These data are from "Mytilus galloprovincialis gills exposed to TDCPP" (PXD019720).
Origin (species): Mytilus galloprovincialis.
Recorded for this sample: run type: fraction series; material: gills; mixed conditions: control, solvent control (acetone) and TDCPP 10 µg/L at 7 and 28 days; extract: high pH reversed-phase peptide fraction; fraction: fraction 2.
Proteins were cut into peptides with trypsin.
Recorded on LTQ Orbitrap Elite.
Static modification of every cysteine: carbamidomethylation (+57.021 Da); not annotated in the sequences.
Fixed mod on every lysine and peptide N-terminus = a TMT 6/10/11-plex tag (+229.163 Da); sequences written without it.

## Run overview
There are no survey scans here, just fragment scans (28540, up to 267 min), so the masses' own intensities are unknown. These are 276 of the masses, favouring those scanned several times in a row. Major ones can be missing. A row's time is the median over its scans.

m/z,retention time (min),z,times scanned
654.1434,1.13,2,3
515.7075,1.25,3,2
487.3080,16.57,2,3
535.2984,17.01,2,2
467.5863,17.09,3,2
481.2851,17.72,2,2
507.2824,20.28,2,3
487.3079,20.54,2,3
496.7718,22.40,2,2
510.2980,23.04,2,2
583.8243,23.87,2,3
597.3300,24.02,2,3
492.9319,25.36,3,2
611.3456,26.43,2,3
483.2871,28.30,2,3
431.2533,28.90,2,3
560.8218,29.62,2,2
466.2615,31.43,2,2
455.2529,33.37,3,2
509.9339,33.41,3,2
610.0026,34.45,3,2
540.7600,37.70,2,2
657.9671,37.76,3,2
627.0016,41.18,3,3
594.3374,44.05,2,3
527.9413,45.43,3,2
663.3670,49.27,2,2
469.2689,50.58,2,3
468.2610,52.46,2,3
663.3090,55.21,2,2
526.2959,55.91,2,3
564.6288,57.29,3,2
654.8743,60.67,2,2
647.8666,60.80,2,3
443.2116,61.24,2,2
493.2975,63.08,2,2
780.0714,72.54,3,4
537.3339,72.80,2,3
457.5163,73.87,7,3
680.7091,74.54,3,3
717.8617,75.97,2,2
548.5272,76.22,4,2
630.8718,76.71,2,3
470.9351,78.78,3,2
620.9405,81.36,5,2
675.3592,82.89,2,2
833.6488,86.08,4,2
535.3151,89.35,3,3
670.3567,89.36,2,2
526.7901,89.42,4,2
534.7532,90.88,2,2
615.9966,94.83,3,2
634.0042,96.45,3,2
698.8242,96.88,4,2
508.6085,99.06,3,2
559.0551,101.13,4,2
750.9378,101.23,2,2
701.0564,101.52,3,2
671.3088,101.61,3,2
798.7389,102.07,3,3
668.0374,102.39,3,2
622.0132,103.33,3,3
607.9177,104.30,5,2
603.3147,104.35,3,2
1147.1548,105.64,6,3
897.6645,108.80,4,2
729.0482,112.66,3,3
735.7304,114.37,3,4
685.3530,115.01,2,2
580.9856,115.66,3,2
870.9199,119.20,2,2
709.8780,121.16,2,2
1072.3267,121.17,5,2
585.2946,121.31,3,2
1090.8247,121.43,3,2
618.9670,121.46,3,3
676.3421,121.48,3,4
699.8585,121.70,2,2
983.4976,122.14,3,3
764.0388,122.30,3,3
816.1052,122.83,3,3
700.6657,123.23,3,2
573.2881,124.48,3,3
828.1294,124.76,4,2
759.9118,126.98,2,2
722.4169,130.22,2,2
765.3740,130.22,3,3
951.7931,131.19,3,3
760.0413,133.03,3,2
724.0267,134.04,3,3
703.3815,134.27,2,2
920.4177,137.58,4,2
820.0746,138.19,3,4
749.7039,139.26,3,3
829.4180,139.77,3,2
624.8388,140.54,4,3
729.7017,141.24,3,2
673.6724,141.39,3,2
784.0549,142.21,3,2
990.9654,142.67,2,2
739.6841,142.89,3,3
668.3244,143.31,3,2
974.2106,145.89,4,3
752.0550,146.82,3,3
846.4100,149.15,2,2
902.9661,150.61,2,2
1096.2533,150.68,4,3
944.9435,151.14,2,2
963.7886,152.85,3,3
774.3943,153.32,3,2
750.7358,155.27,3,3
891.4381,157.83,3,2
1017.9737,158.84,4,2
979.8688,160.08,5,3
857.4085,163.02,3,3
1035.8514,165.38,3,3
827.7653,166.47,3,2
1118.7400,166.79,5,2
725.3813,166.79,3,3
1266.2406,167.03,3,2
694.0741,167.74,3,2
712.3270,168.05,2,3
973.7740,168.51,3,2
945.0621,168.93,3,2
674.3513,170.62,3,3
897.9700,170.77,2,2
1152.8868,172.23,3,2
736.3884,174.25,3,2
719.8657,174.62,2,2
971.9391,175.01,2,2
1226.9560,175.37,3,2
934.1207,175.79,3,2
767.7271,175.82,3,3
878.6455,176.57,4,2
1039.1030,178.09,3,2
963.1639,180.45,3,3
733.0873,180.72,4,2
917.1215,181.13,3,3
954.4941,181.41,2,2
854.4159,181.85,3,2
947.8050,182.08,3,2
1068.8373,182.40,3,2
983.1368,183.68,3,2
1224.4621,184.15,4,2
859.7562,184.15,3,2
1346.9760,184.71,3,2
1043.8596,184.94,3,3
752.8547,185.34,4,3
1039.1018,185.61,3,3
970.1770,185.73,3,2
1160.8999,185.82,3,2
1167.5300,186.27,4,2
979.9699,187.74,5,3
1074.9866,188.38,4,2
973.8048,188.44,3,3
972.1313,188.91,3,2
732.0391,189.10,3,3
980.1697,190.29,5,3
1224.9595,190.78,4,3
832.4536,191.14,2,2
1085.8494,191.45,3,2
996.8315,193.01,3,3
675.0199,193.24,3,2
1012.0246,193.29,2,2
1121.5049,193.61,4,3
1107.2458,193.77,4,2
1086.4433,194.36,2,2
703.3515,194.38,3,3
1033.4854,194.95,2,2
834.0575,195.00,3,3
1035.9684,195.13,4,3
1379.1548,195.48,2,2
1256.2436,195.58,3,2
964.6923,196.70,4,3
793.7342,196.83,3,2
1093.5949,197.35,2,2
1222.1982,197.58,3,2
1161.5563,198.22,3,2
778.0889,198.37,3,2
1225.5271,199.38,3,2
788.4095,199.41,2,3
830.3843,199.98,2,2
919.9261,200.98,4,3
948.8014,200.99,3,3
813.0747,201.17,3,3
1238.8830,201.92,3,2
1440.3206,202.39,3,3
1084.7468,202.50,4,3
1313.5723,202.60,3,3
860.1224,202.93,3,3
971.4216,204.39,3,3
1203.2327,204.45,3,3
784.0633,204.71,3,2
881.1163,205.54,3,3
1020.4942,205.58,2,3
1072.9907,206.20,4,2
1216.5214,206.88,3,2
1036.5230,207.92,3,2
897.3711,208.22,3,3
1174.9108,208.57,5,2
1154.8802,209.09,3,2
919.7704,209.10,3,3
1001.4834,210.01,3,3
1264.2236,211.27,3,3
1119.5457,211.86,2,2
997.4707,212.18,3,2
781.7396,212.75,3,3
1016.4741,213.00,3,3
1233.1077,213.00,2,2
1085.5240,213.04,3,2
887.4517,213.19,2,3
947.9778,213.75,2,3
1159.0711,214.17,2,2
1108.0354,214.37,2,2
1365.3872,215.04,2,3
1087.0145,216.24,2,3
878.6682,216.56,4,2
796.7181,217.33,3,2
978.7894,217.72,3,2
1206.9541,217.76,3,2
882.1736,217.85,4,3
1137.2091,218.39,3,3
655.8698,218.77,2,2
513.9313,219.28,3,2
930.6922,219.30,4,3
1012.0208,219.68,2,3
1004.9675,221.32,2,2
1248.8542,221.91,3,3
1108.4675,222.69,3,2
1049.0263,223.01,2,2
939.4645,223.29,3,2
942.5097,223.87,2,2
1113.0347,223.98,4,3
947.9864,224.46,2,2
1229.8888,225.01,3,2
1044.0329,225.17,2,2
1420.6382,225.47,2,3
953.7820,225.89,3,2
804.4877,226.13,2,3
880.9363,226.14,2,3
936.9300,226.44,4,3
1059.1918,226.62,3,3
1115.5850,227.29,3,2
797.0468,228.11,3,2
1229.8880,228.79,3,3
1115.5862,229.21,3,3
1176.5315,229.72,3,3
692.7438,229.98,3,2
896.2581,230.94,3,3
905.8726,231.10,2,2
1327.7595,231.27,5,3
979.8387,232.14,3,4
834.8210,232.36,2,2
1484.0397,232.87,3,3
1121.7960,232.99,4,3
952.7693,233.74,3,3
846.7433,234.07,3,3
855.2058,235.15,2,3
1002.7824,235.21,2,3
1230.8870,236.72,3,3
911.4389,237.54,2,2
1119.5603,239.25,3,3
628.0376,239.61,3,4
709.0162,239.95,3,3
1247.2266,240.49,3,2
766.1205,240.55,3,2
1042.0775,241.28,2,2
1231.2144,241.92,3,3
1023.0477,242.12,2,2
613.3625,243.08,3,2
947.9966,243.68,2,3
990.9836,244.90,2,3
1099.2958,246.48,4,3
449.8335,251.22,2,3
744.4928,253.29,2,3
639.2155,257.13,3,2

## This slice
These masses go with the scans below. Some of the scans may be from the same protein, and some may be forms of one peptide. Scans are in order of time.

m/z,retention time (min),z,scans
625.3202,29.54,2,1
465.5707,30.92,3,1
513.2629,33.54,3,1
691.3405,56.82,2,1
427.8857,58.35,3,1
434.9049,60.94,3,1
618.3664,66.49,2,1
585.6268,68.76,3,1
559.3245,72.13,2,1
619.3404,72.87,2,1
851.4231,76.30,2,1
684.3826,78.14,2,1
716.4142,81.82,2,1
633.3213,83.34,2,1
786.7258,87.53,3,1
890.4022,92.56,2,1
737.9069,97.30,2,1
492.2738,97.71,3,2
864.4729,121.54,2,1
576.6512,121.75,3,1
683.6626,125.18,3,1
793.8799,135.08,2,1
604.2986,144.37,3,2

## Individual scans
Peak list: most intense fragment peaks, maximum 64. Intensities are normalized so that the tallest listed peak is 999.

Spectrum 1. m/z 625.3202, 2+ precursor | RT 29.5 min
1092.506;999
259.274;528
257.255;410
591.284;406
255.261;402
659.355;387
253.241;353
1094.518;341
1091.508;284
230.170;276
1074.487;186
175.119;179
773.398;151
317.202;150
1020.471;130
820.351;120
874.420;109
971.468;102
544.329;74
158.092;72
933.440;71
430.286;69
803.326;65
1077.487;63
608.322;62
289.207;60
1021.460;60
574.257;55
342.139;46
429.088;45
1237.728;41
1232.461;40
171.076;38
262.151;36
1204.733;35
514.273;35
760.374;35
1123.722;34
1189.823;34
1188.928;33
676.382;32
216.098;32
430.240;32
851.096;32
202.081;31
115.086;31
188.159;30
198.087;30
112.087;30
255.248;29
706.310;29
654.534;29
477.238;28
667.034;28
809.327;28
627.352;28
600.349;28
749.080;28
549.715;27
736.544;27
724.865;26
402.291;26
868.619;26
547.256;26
Possible peptides:
1. SINDNTNSR (confidence 0.99)
Source protein: p24 family protein beta-1 (MGAL_10B033489, A0A8B6CIC8)
Matched peaks: 112.087 is immonium R-NH3 | 158.092 is y1-NH3 | 175.119 is y1 | 230.170 is whole tag | 262.151 is y2 | 289.207 is a1 | 317.202 is b1 | 402.291 is a2 | 430.286 is b2 | 477.238 is y4 | 544.329 is b3 | 574.257 is y5-NH3 | 591.284 is y5 | 659.355 is b4 | 706.310 is y6 | 773.398 is b5 | 803.326 is y7-NH3 | 820.351 is y7 | 933.440 is y8 | 971.468 is b7-NH3

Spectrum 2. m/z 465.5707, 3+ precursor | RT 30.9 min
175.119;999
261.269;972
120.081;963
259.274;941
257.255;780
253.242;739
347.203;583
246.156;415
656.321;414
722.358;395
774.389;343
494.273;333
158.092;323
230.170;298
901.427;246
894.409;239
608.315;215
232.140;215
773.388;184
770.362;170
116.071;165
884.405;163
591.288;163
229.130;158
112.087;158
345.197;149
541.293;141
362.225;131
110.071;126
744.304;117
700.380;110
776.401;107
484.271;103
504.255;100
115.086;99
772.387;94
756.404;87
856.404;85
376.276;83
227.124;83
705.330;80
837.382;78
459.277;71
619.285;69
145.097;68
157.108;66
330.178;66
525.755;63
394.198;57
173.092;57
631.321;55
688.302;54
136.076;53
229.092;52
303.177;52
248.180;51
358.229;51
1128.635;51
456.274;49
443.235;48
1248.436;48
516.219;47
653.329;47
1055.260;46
Possible peptides:
1. DRGDNNFTAR (confidence 0.99)
Source protein: Splicing factor, arginine/serine-rich 7 (MGAL_10B045372, A0A8B6EBA2)
Matched peaks: 112.087 is immonium R-NH3 | 120.081 is immonium F | 145.097 is int(TA-CO) | 157.108 is y1-H2O | 158.092 is y1-NH3 | 173.092 is int(TA) | 175.119 is y1 | 229.092 is int(NN) | 229.130 is y2-NH3 | 230.170 is whole tag | 246.156 is y2 | 330.178 is y3-NH3 | 345.197 is b1 | 347.203 is y3 | 394.198 is b5++ | 484.271 is b2-NH3 | 494.273 is y4 | 525.755 is y9++ | 541.293 is b3-NH3 | 591.288 is y5-NH3 | 608.315 is y5 | 656.321 is b4-NH3 | 705.330 is y6-NH3 | 722.358 is y6 | 770.362 is b5-NH3 | 837.382 is y7 | 884.405 is b6-NH3 | 894.409 is y8 | 901.427 is b6

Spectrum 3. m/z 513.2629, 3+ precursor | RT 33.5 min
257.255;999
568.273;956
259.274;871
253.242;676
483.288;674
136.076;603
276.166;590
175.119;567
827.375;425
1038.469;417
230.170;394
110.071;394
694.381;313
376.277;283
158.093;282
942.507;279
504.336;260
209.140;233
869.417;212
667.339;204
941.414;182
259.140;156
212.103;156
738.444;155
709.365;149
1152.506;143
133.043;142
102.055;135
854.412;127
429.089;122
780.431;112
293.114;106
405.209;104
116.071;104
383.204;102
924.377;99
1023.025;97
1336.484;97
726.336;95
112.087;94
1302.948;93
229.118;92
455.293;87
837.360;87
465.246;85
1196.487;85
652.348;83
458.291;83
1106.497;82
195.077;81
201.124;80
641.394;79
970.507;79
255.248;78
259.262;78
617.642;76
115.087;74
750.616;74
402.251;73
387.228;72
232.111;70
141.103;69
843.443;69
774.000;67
Possible peptides:
1. RNPNCVYETR (confidence 0.99)
Source protein: Cilia- and flagella-associated protein 77 (MGAL_10B044027, A0A8B6F8W6)
Matched peaks: 102.055 is immonium E | 112.087 is immonium R-NH3 | 133.043 is immonium C(cam) | 136.076 is immonium Y | 158.093 is y1-NH3 | 175.119 is y1 | 212.103 is int(NP) | 230.170 is whole tag | 259.140 is y2-NH3 | 276.166 is y2 | 293.114 is int(YE) | 405.209 is y3 | 483.288 is b2-NH3 | 568.273 is y4 | 667.339 is y5 | 694.381 is b4-NH3 | 827.375 is y6 | 854.412 is b5-NH3 | 941.414 is y7 | 942.507 is a6 | 970.507 is b6 | 1038.469 is y8 | 1152.506 is y9

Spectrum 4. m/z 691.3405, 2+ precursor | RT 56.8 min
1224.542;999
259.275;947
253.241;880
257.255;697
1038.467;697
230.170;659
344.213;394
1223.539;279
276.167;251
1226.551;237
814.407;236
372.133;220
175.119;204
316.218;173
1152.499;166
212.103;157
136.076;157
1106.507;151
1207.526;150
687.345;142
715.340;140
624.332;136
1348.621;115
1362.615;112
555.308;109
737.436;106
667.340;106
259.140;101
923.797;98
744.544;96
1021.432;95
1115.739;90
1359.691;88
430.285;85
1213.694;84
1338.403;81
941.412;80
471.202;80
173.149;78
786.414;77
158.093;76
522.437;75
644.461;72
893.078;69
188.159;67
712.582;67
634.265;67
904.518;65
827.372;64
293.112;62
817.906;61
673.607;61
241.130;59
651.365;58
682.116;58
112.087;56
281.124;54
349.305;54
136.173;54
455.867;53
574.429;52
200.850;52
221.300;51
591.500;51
Compared with scan 3, the neutral mass is about 156.10 Da lighter. The peaks in common include that scan's y1, y2, y5, y6, y7 and y8. Shifted by that mass: that scan's b6 to 814.407 (b5 here).
Possible peptides:
1. NPNCVYETR (confidence 0.99)
Source protein: Cilia- and flagella-associated protein 77 (MGAL_10B044027, A0A8B6F8W6)
Matched peaks: 112.087 is immonium R-NH3 | 136.076 is immonium Y | 158.093 is y1-NH3 | 175.119 is y1 | 230.170 is whole tag | 259.140 is y2-NH3 | 276.167 is y2 | 316.218 is a1 | 344.213 is b1 | 372.133 is int(PNC) | 471.202 is int(PNCV) | 555.308 is b3 | 634.265 is int(PNCVY) | 667.340 is y5 | 687.345 is a4 | 715.340 is b4 | 786.414 is a5 | 814.407 is b5 | 827.372 is y6 | 941.412 is y7 | 1021.432 is y8-NH3 | 1038.467 is y8 | 1106.507 is b7

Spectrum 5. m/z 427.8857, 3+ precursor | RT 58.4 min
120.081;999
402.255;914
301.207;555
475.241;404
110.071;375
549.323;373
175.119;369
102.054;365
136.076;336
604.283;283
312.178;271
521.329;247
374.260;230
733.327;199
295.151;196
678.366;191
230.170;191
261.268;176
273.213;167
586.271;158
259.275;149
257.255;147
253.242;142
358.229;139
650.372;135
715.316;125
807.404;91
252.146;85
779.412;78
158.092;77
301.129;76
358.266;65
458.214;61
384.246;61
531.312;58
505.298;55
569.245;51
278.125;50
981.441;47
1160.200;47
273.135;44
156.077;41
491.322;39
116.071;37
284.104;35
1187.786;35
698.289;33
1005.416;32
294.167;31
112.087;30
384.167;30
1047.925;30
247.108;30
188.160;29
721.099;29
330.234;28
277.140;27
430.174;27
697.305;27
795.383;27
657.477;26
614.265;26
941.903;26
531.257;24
Possible peptides:
1. ATFEEYHR (confidence 0.99)
Source protein: Annexin (MGAL_10B036315, A0A8B6HKX6)
Matched peaks: 102.054 is immonium E | 110.071 is immonium H | 112.087 is immonium R-NH3 | 120.081 is immonium F | 136.076 is immonium Y | 158.092 is y1-NH3 | 175.119 is y1 | 230.170 is whole tag | 273.135 is int(YH-CO) | 273.213 is a1 | 294.167 is y2-H2O | 295.151 is y2-NH3 | 301.129 is int(YH) | 301.207 is b1 | 312.178 is y2 | 374.260 is a2 | 384.246 is b2-H2O | 402.255 is b2 | 430.174 is int(EYH) | 458.214 is y3-NH3 | 475.241 is y3 | 521.329 is a3 | 531.312 is b3-H2O | 549.323 is b3 | 586.271 is y4-H2O | 604.283 is y4 | 650.372 is a4 | 678.366 is b4 | 715.316 is y5-H2O | 733.327 is y5 | 779.412 is a5 | 807.404 is b5 | 981.441 is y7

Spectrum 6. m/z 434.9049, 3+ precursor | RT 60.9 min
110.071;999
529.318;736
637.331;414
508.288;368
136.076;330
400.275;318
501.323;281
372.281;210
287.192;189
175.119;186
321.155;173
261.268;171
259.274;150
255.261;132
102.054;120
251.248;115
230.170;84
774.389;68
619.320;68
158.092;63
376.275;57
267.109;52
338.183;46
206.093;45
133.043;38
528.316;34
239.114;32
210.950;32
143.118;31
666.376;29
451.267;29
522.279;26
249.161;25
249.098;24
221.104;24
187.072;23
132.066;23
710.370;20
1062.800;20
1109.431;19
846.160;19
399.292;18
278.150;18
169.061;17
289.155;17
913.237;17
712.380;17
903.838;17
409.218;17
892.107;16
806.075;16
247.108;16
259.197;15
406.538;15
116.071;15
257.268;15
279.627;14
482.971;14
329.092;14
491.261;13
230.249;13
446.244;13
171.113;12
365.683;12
Possible peptides:
1. GLEHEGLYR (confidence 0.99)
Source protein: Beta-chimaerin (MGAL_10B043909, A0A8B6GY58)
Matched peaks: 102.054 is immonium E | 110.071 is immonium H | 136.076 is immonium Y | 143.118 is int(GL-CO) | 158.092 is y1-NH3 | 169.061 is int(EG-H2O) | 171.113 is int(GL) | 175.119 is y1 | 187.072 is int(EG) | 230.170 is whole tag | 239.114 is int(EH-CO) | 249.098 is int(EH-H2O) | 259.197 is a1 | 267.109 is int(EH) | 287.192 is b1 | 321.155 is y2-NH3 | 338.183 is y2 | 372.281 is a2 | 400.275 is b2 | 451.267 is y3 | 491.261 is y4-NH3 | 501.323 is a3 | 508.288 is y4 | 529.318 is b3 | 619.320 is y5-H2O | 637.331 is y5 | 666.376 is b4 | 774.389 is y6

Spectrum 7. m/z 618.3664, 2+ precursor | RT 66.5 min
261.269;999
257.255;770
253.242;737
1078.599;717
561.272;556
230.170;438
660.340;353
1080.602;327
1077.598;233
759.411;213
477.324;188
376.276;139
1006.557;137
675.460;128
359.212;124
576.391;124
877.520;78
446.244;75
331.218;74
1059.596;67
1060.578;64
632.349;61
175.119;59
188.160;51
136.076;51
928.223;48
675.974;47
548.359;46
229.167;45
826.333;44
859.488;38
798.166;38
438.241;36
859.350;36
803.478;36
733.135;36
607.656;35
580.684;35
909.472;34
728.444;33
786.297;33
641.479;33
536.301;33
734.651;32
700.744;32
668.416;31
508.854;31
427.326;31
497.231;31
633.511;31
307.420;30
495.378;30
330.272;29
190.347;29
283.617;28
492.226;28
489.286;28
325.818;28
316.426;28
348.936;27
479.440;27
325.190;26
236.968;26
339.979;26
Possible peptides:
1. ESDVVTK (confidence 0.98)
Source protein: Annexin (MGAL_10B048093, A0A8B6F861)
Matched peaks: 230.170 is whole tag | 331.218 is a1 | 359.212 is b1 | 376.276 is y1 | 446.244 is b2 | 477.324 is y2 | 561.272 is b3 | 576.391 is y3 | 632.349 is a4 | 660.340 is b4 | 675.460 is y4 | 759.411 is b5 | 877.520 is y6

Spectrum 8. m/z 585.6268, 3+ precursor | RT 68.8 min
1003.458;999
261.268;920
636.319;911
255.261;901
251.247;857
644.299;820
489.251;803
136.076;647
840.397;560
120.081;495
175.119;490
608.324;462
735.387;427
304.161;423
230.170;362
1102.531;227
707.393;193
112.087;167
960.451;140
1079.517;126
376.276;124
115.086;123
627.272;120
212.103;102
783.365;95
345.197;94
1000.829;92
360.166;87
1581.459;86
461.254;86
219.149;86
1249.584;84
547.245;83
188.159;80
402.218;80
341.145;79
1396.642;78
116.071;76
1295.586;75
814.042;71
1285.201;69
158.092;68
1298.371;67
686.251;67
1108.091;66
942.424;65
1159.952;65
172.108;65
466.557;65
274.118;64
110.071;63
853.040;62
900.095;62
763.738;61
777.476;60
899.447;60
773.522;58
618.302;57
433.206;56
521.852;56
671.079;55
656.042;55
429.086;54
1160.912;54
Possible peptides:
1. DGSFVYGRPNEER (confidence 0.99)
Source protein: Cilia- and flagella-associated protein 77 (MGAL_10B044027, A0A8B6F8W6)
Matched peaks: 112.087 is immonium R-NH3 | 120.081 is immonium F | 136.076 is immonium Y | 158.092 is y1-NH3 | 175.119 is y1 | 212.103 is int(PN) | 230.170 is whole tag | 304.161 is y2 | 341.145 is int(PNE) | 345.197 is b1 | 402.218 is b2 | 433.206 is y3 | 461.254 is a3 | 489.251 is b3 | 547.245 is y4 | 608.324 is a4 | 618.302 is b4-H2O | 627.272 is y5-NH3 | 636.319 is b4 | 644.299 is y5 | 707.393 is a5 | 735.387 is b5 | 840.397 is y7-NH3 | 1003.458 is y8-NH3 | 1102.531 is y9-NH3

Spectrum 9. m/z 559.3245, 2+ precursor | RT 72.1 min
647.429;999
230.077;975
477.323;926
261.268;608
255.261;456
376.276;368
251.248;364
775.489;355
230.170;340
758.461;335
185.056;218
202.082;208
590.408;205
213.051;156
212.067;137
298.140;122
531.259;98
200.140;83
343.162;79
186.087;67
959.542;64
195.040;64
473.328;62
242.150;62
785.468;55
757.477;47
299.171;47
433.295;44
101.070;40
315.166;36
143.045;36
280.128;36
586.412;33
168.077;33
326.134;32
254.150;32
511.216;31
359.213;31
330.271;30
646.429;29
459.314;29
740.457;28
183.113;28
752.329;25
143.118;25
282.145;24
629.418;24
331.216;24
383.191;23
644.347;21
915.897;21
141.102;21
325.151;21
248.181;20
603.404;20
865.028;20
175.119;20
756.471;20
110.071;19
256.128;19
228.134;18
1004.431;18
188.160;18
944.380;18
Possible peptides: unidentified

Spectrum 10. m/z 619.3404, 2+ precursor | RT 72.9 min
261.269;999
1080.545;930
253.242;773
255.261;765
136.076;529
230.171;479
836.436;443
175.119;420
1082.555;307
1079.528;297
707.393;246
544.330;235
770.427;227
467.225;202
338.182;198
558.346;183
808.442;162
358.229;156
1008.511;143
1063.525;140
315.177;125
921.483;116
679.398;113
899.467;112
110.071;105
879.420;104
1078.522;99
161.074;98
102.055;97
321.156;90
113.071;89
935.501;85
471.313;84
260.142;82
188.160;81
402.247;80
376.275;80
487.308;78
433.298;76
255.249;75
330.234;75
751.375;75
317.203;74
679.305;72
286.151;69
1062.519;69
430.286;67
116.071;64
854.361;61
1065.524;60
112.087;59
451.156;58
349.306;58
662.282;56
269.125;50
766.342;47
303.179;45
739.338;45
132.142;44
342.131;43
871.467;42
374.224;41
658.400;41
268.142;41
Possible peptides:
1. SGLGYEVQR (confidence 0.99)
Source protein: a variant or close relative of Transgelin-like protein-6 (A0A0K0YB42)
Matched peaks: 102.055 is immonium E | 112.087 is immonium R-NH3 | 136.076 is immonium Y | 175.119 is y1 | 230.171 is whole tag | 286.151 is y2-NH3 | 303.179 is y2 | 317.203 is b1 | 374.224 is b2 | 402.247 is y3 | 487.308 is b3 | 544.330 is b4 | 679.398 is a5 | 707.393 is b5 | 751.375 is y6 | 808.442 is a6 | 836.436 is b6 | 921.483 is y8 | 935.501 is b7

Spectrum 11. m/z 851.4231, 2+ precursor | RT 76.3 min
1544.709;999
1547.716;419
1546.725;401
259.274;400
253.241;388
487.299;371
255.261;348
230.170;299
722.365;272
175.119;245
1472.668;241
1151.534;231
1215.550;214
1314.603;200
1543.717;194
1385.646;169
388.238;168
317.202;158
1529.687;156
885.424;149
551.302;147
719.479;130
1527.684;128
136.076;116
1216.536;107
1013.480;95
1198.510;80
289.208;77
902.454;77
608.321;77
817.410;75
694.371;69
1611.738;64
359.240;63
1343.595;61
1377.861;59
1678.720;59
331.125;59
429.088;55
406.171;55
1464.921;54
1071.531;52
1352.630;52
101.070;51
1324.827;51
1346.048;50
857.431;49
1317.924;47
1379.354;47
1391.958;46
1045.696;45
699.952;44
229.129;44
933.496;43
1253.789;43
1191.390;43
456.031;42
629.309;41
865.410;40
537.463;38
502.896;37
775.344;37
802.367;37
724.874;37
Possible peptides:
1. SAYGNYQSDQIAR (confidence 0.99)
Source protein: Cilia- and flagella-associated protein 77 (MGAL_10B044027, A0A8B6F8W6)
Matched peaks: 101.070 is immonium Q | 136.076 is immonium Y | 175.119 is y1 | 229.129 is y2-NH3 | 230.170 is whole tag | 289.208 is a1 | 317.202 is b1 | 331.125 is int(QSD) | 359.240 is y3 | 388.238 is b2 | 406.171 is int(NYQ) | 487.299 is y4 | 551.302 is b3 | 608.321 is b4 | 694.371 is a5 | 722.365 is b5 | 817.410 is y7 | 857.431 is a6 | 885.424 is b6 | 1013.480 is b7 | 1151.534 is y10 | 1198.510 is b9-NH3 | 1215.550 is b9 | 1314.603 is y11 | 1343.595 is b10 | 1385.646 is y12

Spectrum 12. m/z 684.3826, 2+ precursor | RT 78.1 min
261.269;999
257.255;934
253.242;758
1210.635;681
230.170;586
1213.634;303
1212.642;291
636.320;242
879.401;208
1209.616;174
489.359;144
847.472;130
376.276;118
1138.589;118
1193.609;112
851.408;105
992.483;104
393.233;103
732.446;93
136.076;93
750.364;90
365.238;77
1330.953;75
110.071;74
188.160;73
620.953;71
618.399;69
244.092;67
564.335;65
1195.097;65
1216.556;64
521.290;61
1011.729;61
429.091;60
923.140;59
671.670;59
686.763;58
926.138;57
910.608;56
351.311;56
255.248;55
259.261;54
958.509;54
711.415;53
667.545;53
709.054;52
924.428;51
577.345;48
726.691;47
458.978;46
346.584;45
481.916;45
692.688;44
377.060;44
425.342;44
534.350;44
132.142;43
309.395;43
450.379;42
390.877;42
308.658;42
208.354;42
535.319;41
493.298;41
Possible peptides:
1. YQDNELK (confidence 0.99)
Source protein: Lectin, mannose-binding 2 (MGAL_10B082932, A0A8B6ECB0)
Matched peaks: 136.076 is immonium Y | 230.170 is whole tag | 365.238 is a1 | 376.276 is y1 | 393.233 is b1 | 489.359 is y2 | 493.298 is a2 | 521.290 is b2 | 618.399 is y3 | 636.320 is b3 | 732.446 is y4 | 750.364 is b4 | 847.472 is y5 | 851.408 is a5 | 879.401 is b5 | 958.509 is y6-NH3 | 992.483 is b6

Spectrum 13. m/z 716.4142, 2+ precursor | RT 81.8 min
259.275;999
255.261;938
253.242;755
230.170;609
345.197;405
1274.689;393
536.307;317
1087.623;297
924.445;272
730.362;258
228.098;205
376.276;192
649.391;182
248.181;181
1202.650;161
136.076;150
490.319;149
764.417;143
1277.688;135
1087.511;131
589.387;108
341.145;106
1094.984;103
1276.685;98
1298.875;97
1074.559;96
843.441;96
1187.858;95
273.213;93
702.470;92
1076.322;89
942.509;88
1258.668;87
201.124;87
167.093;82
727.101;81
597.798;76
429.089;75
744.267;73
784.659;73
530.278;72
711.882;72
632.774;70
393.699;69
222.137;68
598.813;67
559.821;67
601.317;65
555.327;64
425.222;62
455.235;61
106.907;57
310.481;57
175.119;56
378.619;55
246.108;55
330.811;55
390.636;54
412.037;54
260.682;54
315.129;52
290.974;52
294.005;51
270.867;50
Possible peptides:
1. N[Deamidated]GQAEIVNK (confidence 0.99)
Source protein: Glycine cleavage system P protein (MGAL_10B068987, A0A8B6EPE6)
Matched peaks: 230.170 is whole tag | 345.197 is b1 | 376.276 is y1 | 490.319 is y2 | 530.278 is b3 | 589.387 is y3 | 601.317 is b4 | 702.470 is y4 | 730.362 is b5 | 843.441 is b6 | 942.509 is b7 | 1087.623 is y8

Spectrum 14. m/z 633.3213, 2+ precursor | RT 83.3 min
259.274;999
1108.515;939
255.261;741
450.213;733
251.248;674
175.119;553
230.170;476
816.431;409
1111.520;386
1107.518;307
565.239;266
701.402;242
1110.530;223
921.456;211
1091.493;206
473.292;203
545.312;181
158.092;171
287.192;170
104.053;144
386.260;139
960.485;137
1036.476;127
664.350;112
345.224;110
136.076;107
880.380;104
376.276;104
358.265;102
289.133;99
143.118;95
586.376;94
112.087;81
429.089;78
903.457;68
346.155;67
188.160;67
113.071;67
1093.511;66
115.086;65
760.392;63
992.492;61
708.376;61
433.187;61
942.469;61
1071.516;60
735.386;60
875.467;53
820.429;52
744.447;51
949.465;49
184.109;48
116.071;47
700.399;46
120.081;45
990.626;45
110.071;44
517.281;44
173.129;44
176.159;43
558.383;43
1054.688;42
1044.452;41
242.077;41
Possible peptides:
1. GVSIDDSGMR (confidence 0.99)
Source protein: Glycerol-3-phosphate dehydrogenase [NAD(+)] (MGAL_10B089656, A0A8B6H6J5)
Matched peaks: 104.053 is immonium M | 112.087 is immonium R-NH3 | 158.092 is y1-NH3 | 175.119 is y1 | 230.170 is whole tag | 287.192 is b1 | 289.133 is y2-NH3 | 346.155 is y3-NH3 | 358.265 is a2 | 386.260 is b2 | 433.187 is y4-NH3 | 450.213 is y4 | 473.292 is b3 | 558.383 is a4 | 565.239 is y5 | 586.376 is b4 | 701.402 is b5 | 816.431 is b6 | 875.467 is a7 | 880.380 is y8 | 903.457 is b7 | 942.469 is b8-H2O | 960.485 is b8

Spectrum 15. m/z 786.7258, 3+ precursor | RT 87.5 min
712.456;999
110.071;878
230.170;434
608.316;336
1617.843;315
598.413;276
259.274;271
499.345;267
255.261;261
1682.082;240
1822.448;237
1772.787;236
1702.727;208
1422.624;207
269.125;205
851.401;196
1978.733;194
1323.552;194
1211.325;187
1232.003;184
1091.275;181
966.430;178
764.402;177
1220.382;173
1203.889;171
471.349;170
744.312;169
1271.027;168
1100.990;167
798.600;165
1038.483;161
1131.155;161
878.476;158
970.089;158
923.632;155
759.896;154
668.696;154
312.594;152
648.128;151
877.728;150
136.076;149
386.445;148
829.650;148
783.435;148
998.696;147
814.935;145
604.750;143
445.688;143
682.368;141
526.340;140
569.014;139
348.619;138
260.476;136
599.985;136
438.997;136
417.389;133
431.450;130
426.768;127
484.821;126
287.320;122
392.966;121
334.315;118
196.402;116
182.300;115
Possible peptides:
1. LGVVNHSVDQNDAGDAAYQR (confidence 0.90)
Source protein: Methylglutaconyl-CoA hydratase (MGAL_10B074848, A0A8B6DNE4)
Matched peaks: 110.071 is immonium H | 136.076 is immonium Y | 230.170 is whole tag | 471.349 is a3 | 499.345 is b3 | 598.413 is b4 | 608.316 is y5 | 712.456 is b5 | 851.401 is y8 | 966.430 is y9 | 1323.552 is y12 | 1422.624 is y13

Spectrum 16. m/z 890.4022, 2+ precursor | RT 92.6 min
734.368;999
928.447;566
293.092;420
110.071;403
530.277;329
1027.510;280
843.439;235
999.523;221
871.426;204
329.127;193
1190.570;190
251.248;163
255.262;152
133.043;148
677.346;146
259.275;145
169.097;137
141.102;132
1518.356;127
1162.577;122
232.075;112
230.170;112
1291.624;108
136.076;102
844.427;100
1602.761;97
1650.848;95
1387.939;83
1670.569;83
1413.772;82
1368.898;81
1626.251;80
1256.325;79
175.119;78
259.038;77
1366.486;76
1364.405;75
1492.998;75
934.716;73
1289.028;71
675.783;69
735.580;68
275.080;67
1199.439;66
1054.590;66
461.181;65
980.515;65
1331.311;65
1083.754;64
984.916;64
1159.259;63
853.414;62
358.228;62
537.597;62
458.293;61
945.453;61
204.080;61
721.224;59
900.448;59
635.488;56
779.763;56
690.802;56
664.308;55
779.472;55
Possible peptides:
1. QGDFGHGVYEPACN (confidence 0.99)
Source protein: Cilia- and flagella-associated protein 77 (MGAL_10B044027, A0A8B6F8W6)
Matched peaks: 110.071 is immonium H | 133.043 is immonium C(cam) | 136.076 is immonium Y | 141.102 is int(PA-CO) | 169.097 is int(PA) | 204.080 is int(AC-CO) | 230.170 is whole tag | 232.075 is int(AC) | 275.080 is y2-H2O | 293.092 is y2 | 329.127 is int(PAC) | 358.228 is b1 | 461.181 is y4 | 530.277 is b3 | 677.346 is b4 | 734.368 is b5 | 853.414 is b6-H2O | 871.426 is b6 | 900.448 is a7 | 928.447 is b7 | 999.523 is a8 | 1027.510 is b8 | 1162.577 is a9 | 1190.570 is b9

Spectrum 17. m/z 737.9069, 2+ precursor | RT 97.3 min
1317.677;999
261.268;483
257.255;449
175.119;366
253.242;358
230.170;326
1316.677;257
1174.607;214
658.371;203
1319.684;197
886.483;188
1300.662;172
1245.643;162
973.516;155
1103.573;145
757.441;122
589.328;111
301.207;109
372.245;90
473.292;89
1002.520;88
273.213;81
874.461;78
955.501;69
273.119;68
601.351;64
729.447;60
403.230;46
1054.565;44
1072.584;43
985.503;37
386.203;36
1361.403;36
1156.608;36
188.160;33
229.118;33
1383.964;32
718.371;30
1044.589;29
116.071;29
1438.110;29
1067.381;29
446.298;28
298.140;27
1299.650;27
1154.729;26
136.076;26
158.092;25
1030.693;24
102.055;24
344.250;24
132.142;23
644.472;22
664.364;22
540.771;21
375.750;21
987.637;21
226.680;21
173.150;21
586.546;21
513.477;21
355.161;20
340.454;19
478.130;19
Possible peptides:
1. AATQGVESVIDR (confidence 0.99)
Source protein: Annexin (MGAL_10B036315, A0A8B6HKX6)
Matched peaks: 102.055 is immonium E | 158.092 is y1-NH3 | 175.119 is y1 | 230.170 is whole tag | 273.119 is y2-NH3 | 273.213 is a1 | 301.207 is b1 | 344.250 is a2 | 372.245 is b2 | 386.203 is y3-NH3 | 403.230 is y3 | 473.292 is b3 | 589.328 is y5 | 601.351 is b4 | 658.371 is b5 | 718.371 is y6 | 729.447 is a6 | 757.441 is b6 | 874.461 is y8 | 886.483 is b7 | 955.501 is b8-H2O | 973.516 is b8 | 985.503 is y9-NH3 | 1002.520 is y9 | 1044.589 is a9 | 1054.565 is b9-H2O | 1072.584 is b9 | 1103.573 is y10 | 1174.607 is y11

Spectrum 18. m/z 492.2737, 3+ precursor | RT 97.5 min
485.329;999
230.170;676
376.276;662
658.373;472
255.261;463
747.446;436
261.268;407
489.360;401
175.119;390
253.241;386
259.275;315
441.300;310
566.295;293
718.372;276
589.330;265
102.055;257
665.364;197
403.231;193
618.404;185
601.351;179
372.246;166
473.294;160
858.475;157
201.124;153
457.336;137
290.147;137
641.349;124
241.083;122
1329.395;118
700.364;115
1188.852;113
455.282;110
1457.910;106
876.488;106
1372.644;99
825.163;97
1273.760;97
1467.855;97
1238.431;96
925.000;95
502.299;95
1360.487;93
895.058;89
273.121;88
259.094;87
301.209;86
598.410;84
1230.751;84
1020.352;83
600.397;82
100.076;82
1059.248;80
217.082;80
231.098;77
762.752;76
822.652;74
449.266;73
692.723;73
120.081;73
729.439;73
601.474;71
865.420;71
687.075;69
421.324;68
Same neutral mass as scan 17, in a different charge state and at about the same time. Shared peaks include that scan's b2, b3, b4, b5, y1, y3, y5 and y6.
Possible peptides:
1. AATQGVESVIDR (confidence 0.99)
Source protein: Annexin (MGAL_10B036315, A0A8B6HKX6)
Matched peaks: 102.055 is immonium E | 175.119 is y1 | 230.170 is whole tag | 273.121 is y2-NH3 | 290.147 is y2 | 301.209 is b1 | 372.246 is b2 | 403.231 is y3 | 455.282 is b3-H2O | 473.294 is b3 | 502.299 is y4 | 589.330 is y5 | 601.351 is b4 | 641.349 is b5-NH3 | 658.373 is b5 | 700.364 is y6-H2O | 718.372 is y6

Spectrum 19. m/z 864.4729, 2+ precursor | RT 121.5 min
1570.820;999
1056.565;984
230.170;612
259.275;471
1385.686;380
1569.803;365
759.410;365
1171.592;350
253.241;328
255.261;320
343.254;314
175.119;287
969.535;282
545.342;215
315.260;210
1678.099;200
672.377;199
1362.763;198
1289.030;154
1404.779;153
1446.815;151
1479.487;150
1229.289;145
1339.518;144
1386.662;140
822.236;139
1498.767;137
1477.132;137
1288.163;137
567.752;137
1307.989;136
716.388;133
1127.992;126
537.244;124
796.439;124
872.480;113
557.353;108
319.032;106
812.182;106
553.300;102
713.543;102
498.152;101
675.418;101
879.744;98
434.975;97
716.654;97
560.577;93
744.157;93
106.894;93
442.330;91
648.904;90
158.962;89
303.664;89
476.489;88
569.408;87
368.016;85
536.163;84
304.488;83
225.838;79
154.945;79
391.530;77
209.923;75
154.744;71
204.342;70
Possible peptides:
1. IVDDSPPTEGVTLR (confidence 0.99)
Source protein: Beta-chimaerin (MGAL_10B043909, A0A8B6GY58)
Matched peaks: 175.119 is y1 | 230.170 is whole tag | 315.260 is a1 | 343.254 is b1 | 442.330 is b2 | 545.342 is y5 | 557.353 is b3 | 672.377 is b4 | 759.410 is b5 | 872.480 is y8 | 969.535 is y9 | 1056.565 is y10 | 1171.592 is y11 | 1385.686 is y13

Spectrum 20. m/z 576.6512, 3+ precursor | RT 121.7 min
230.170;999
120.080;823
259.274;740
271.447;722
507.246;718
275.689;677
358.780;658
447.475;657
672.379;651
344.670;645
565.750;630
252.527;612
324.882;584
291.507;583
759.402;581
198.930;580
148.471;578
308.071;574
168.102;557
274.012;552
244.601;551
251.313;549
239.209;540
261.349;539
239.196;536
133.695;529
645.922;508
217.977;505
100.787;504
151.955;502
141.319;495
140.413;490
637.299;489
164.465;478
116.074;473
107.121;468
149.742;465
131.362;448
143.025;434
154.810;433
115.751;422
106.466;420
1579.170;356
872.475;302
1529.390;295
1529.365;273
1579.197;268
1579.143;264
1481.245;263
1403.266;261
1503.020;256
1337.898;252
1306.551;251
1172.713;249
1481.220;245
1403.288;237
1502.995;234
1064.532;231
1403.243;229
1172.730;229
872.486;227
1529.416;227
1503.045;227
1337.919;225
The same neutral mass as scan 19, in a different charge state and at about the same time. The peaks in common include that scan's b4, b5 and y8.
Possible peptides:
1. IVDDSPPTEGVTLR (confidence 0.60)
Source protein: Beta-chimaerin (MGAL_10B043909, A0A8B6GY58), if the peptide is right
Matched peaks: 230.170 is whole tag | 672.379 is b4 | 759.402 is b5 | 872.486 is y8

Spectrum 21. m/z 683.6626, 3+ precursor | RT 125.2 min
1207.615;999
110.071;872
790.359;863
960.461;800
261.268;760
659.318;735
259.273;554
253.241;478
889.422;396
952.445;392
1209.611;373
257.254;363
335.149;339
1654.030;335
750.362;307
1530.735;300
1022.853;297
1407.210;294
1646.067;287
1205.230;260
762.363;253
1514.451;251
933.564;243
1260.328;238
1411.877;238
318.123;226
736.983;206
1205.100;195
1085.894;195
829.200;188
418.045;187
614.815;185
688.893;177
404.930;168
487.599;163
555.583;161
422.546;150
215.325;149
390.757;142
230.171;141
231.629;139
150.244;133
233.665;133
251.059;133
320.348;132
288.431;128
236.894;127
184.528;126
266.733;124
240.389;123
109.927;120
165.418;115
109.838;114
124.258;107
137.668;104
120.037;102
Possible peptides:
1. NEEGMVAHEFILDCR (confidence 0.90)
Source protein: Glycine cleavage system P protein (MGAL_10B068987, A0A8B6EPE6)
Matched peaks: 110.071 is immonium H | 230.171 is whole tag | 318.123 is y2-NH3 | 335.149 is y2 | 659.318 is b4 | 762.363 is a5 | 790.359 is b5 | 889.422 is b6 | 952.445 is y7 | 960.461 is b7

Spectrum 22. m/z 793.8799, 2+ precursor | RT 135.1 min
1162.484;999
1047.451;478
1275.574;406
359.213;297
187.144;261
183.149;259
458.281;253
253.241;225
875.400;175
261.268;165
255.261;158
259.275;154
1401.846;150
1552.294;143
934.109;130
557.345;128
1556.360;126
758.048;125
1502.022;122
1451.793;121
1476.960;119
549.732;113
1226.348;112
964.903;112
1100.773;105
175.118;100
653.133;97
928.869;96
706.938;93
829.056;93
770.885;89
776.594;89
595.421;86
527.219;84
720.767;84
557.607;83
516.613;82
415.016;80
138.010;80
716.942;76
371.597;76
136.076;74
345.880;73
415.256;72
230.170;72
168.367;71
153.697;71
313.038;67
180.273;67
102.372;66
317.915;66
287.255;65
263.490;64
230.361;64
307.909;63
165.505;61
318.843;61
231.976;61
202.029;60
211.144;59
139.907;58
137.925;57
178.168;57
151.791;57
Possible peptides: not identified

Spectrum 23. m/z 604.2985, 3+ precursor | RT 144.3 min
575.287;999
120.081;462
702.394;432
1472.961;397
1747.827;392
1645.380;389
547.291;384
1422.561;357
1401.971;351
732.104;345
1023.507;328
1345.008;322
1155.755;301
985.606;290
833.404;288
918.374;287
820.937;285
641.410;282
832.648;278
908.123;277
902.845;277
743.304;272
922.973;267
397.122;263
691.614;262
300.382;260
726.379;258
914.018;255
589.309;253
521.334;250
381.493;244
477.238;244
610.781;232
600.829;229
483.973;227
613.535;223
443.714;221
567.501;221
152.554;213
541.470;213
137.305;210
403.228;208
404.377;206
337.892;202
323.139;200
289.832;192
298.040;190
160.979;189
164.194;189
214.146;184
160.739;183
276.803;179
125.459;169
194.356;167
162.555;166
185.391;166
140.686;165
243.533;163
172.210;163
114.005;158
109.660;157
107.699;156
Possible peptides:
1. ESEFQSGDLWEVR (confidence 0.90)
Source protein: Transgelin-like protein-6 (A0A0K0YB42)
Matched peaks: 120.081 is immonium F | 403.228 is y3 | 547.291 is a3 | 575.287 is b3 | 589.309 is y4 | 702.394 is y5 | 833.404 is b5-NH3

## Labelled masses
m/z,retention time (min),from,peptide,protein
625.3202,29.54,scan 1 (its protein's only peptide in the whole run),SINDNTNSR,p24 family protein beta-1 (A0A8B6CIC8) (rests on one peptide)
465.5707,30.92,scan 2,DRGDNNFTAR,"Splicing factor, arginine/serine-rich 7 (A0A8B6EBA2)"
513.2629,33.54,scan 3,RNPNCVYETR,Cilia- and flagella-associated protein 77 (A0A8B6F8W6)
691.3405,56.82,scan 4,NPNCVYETR,Cilia- and flagella-associated protein 77 (A0A8B6F8W6)
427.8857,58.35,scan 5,ATFEEYHR,Annexin (A0A8B6HKX6)
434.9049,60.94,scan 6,GLEHEGLYR,Beta-chimaerin (A0A8B6GY58)
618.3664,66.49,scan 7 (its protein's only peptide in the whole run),ESDVVTK,Annexin (A0A8B6F861) (rests on one peptide)
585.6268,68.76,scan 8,DGSFVYGRPNEER,Cilia- and flagella-associated protein 77 (A0A8B6F8W6)
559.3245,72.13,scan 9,no label,-
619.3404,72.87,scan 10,SGLGYEVQR,a variant or close relative of Transgelin-like protein-6 (A0A0K0YB42)
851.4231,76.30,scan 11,SAYGNYQSDQIAR,Cilia- and flagella-associated protein 77 (A0A8B6F8W6)
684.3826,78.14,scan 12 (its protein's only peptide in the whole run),YQDNELK,"Lectin, mannose-binding 2 (A0A8B6ECB0) (rests on one peptide)"
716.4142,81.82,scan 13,N[Deamidated]GQAEIVNK,Glycine cleavage system P protein (A0A8B6EPE6)
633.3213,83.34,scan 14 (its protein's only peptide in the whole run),GVSIDDSGMR,Glycerol-3-phosphate dehydrogenase [NAD(+)] (A0A8B6H6J5) (rests on one peptide)
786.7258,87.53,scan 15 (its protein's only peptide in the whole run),LGVVNHSVDQNDAGDAAYQR,Methylglutaconyl-CoA hydratase (A0A8B6DNE4) (rests on one peptide)
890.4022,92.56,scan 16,QGDFGHGVYEPACN,Cilia- and flagella-associated protein 77 (A0A8B6F8W6)
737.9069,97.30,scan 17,AATQGVESVIDR,Annexin (A0A8B6HKX6)
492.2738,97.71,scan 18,AATQGVESVIDR,Annexin (A0A8B6HKX6)
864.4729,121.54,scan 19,IVDDSPPTEGVTLR,Beta-chimaerin (A0A8B6GY58)
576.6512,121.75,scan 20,IVDDSPPTEGVTLR (uncertain),"Beta-chimaerin (A0A8B6GY58), if the peptide is right"
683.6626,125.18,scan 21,NEEGMVAHEFILDCR,Glycine cleavage system P protein (A0A8B6EPE6)
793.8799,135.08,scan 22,no label,-
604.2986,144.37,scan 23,ESEFQSGDLWEVR,Transgelin-like protein-6 (A0A0K0YB42)

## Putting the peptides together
- Scans 3, 4, 8, 11 and 16: 5 peptides of Cilia- and flagella-associated protein 77 (MGAL_10B044027, A0A8B6F8W6). These scans cover residues 49-61, 195-204 and 245-271 of its 271 residues.
- Scans 5, 17 and 18: 2 peptides of Annexin (MGAL_10B036315, A0A8B6HKX6). These scans cover residues 73-84 and 123-130 of its 233 residues.
- Scans 6 and 19: 2 peptides of Beta-chimaerin (MGAL_10B043909, A0A8B6GY58). These scans cover residues 4-17 and 326-334 of its 523 residues. Scan 20 may belong here too.
- Scans 10 and 23: 2 peptides of Transgelin-like protein-6 (A0A0K0YB42) or of its close relatives.
- Scans 13 and 21: 2 peptides of Glycine cleavage system P protein (MGAL_10B068987, A0A8B6EPE6). These scans cover residues 54-62 and 467-481 of its 637 residues.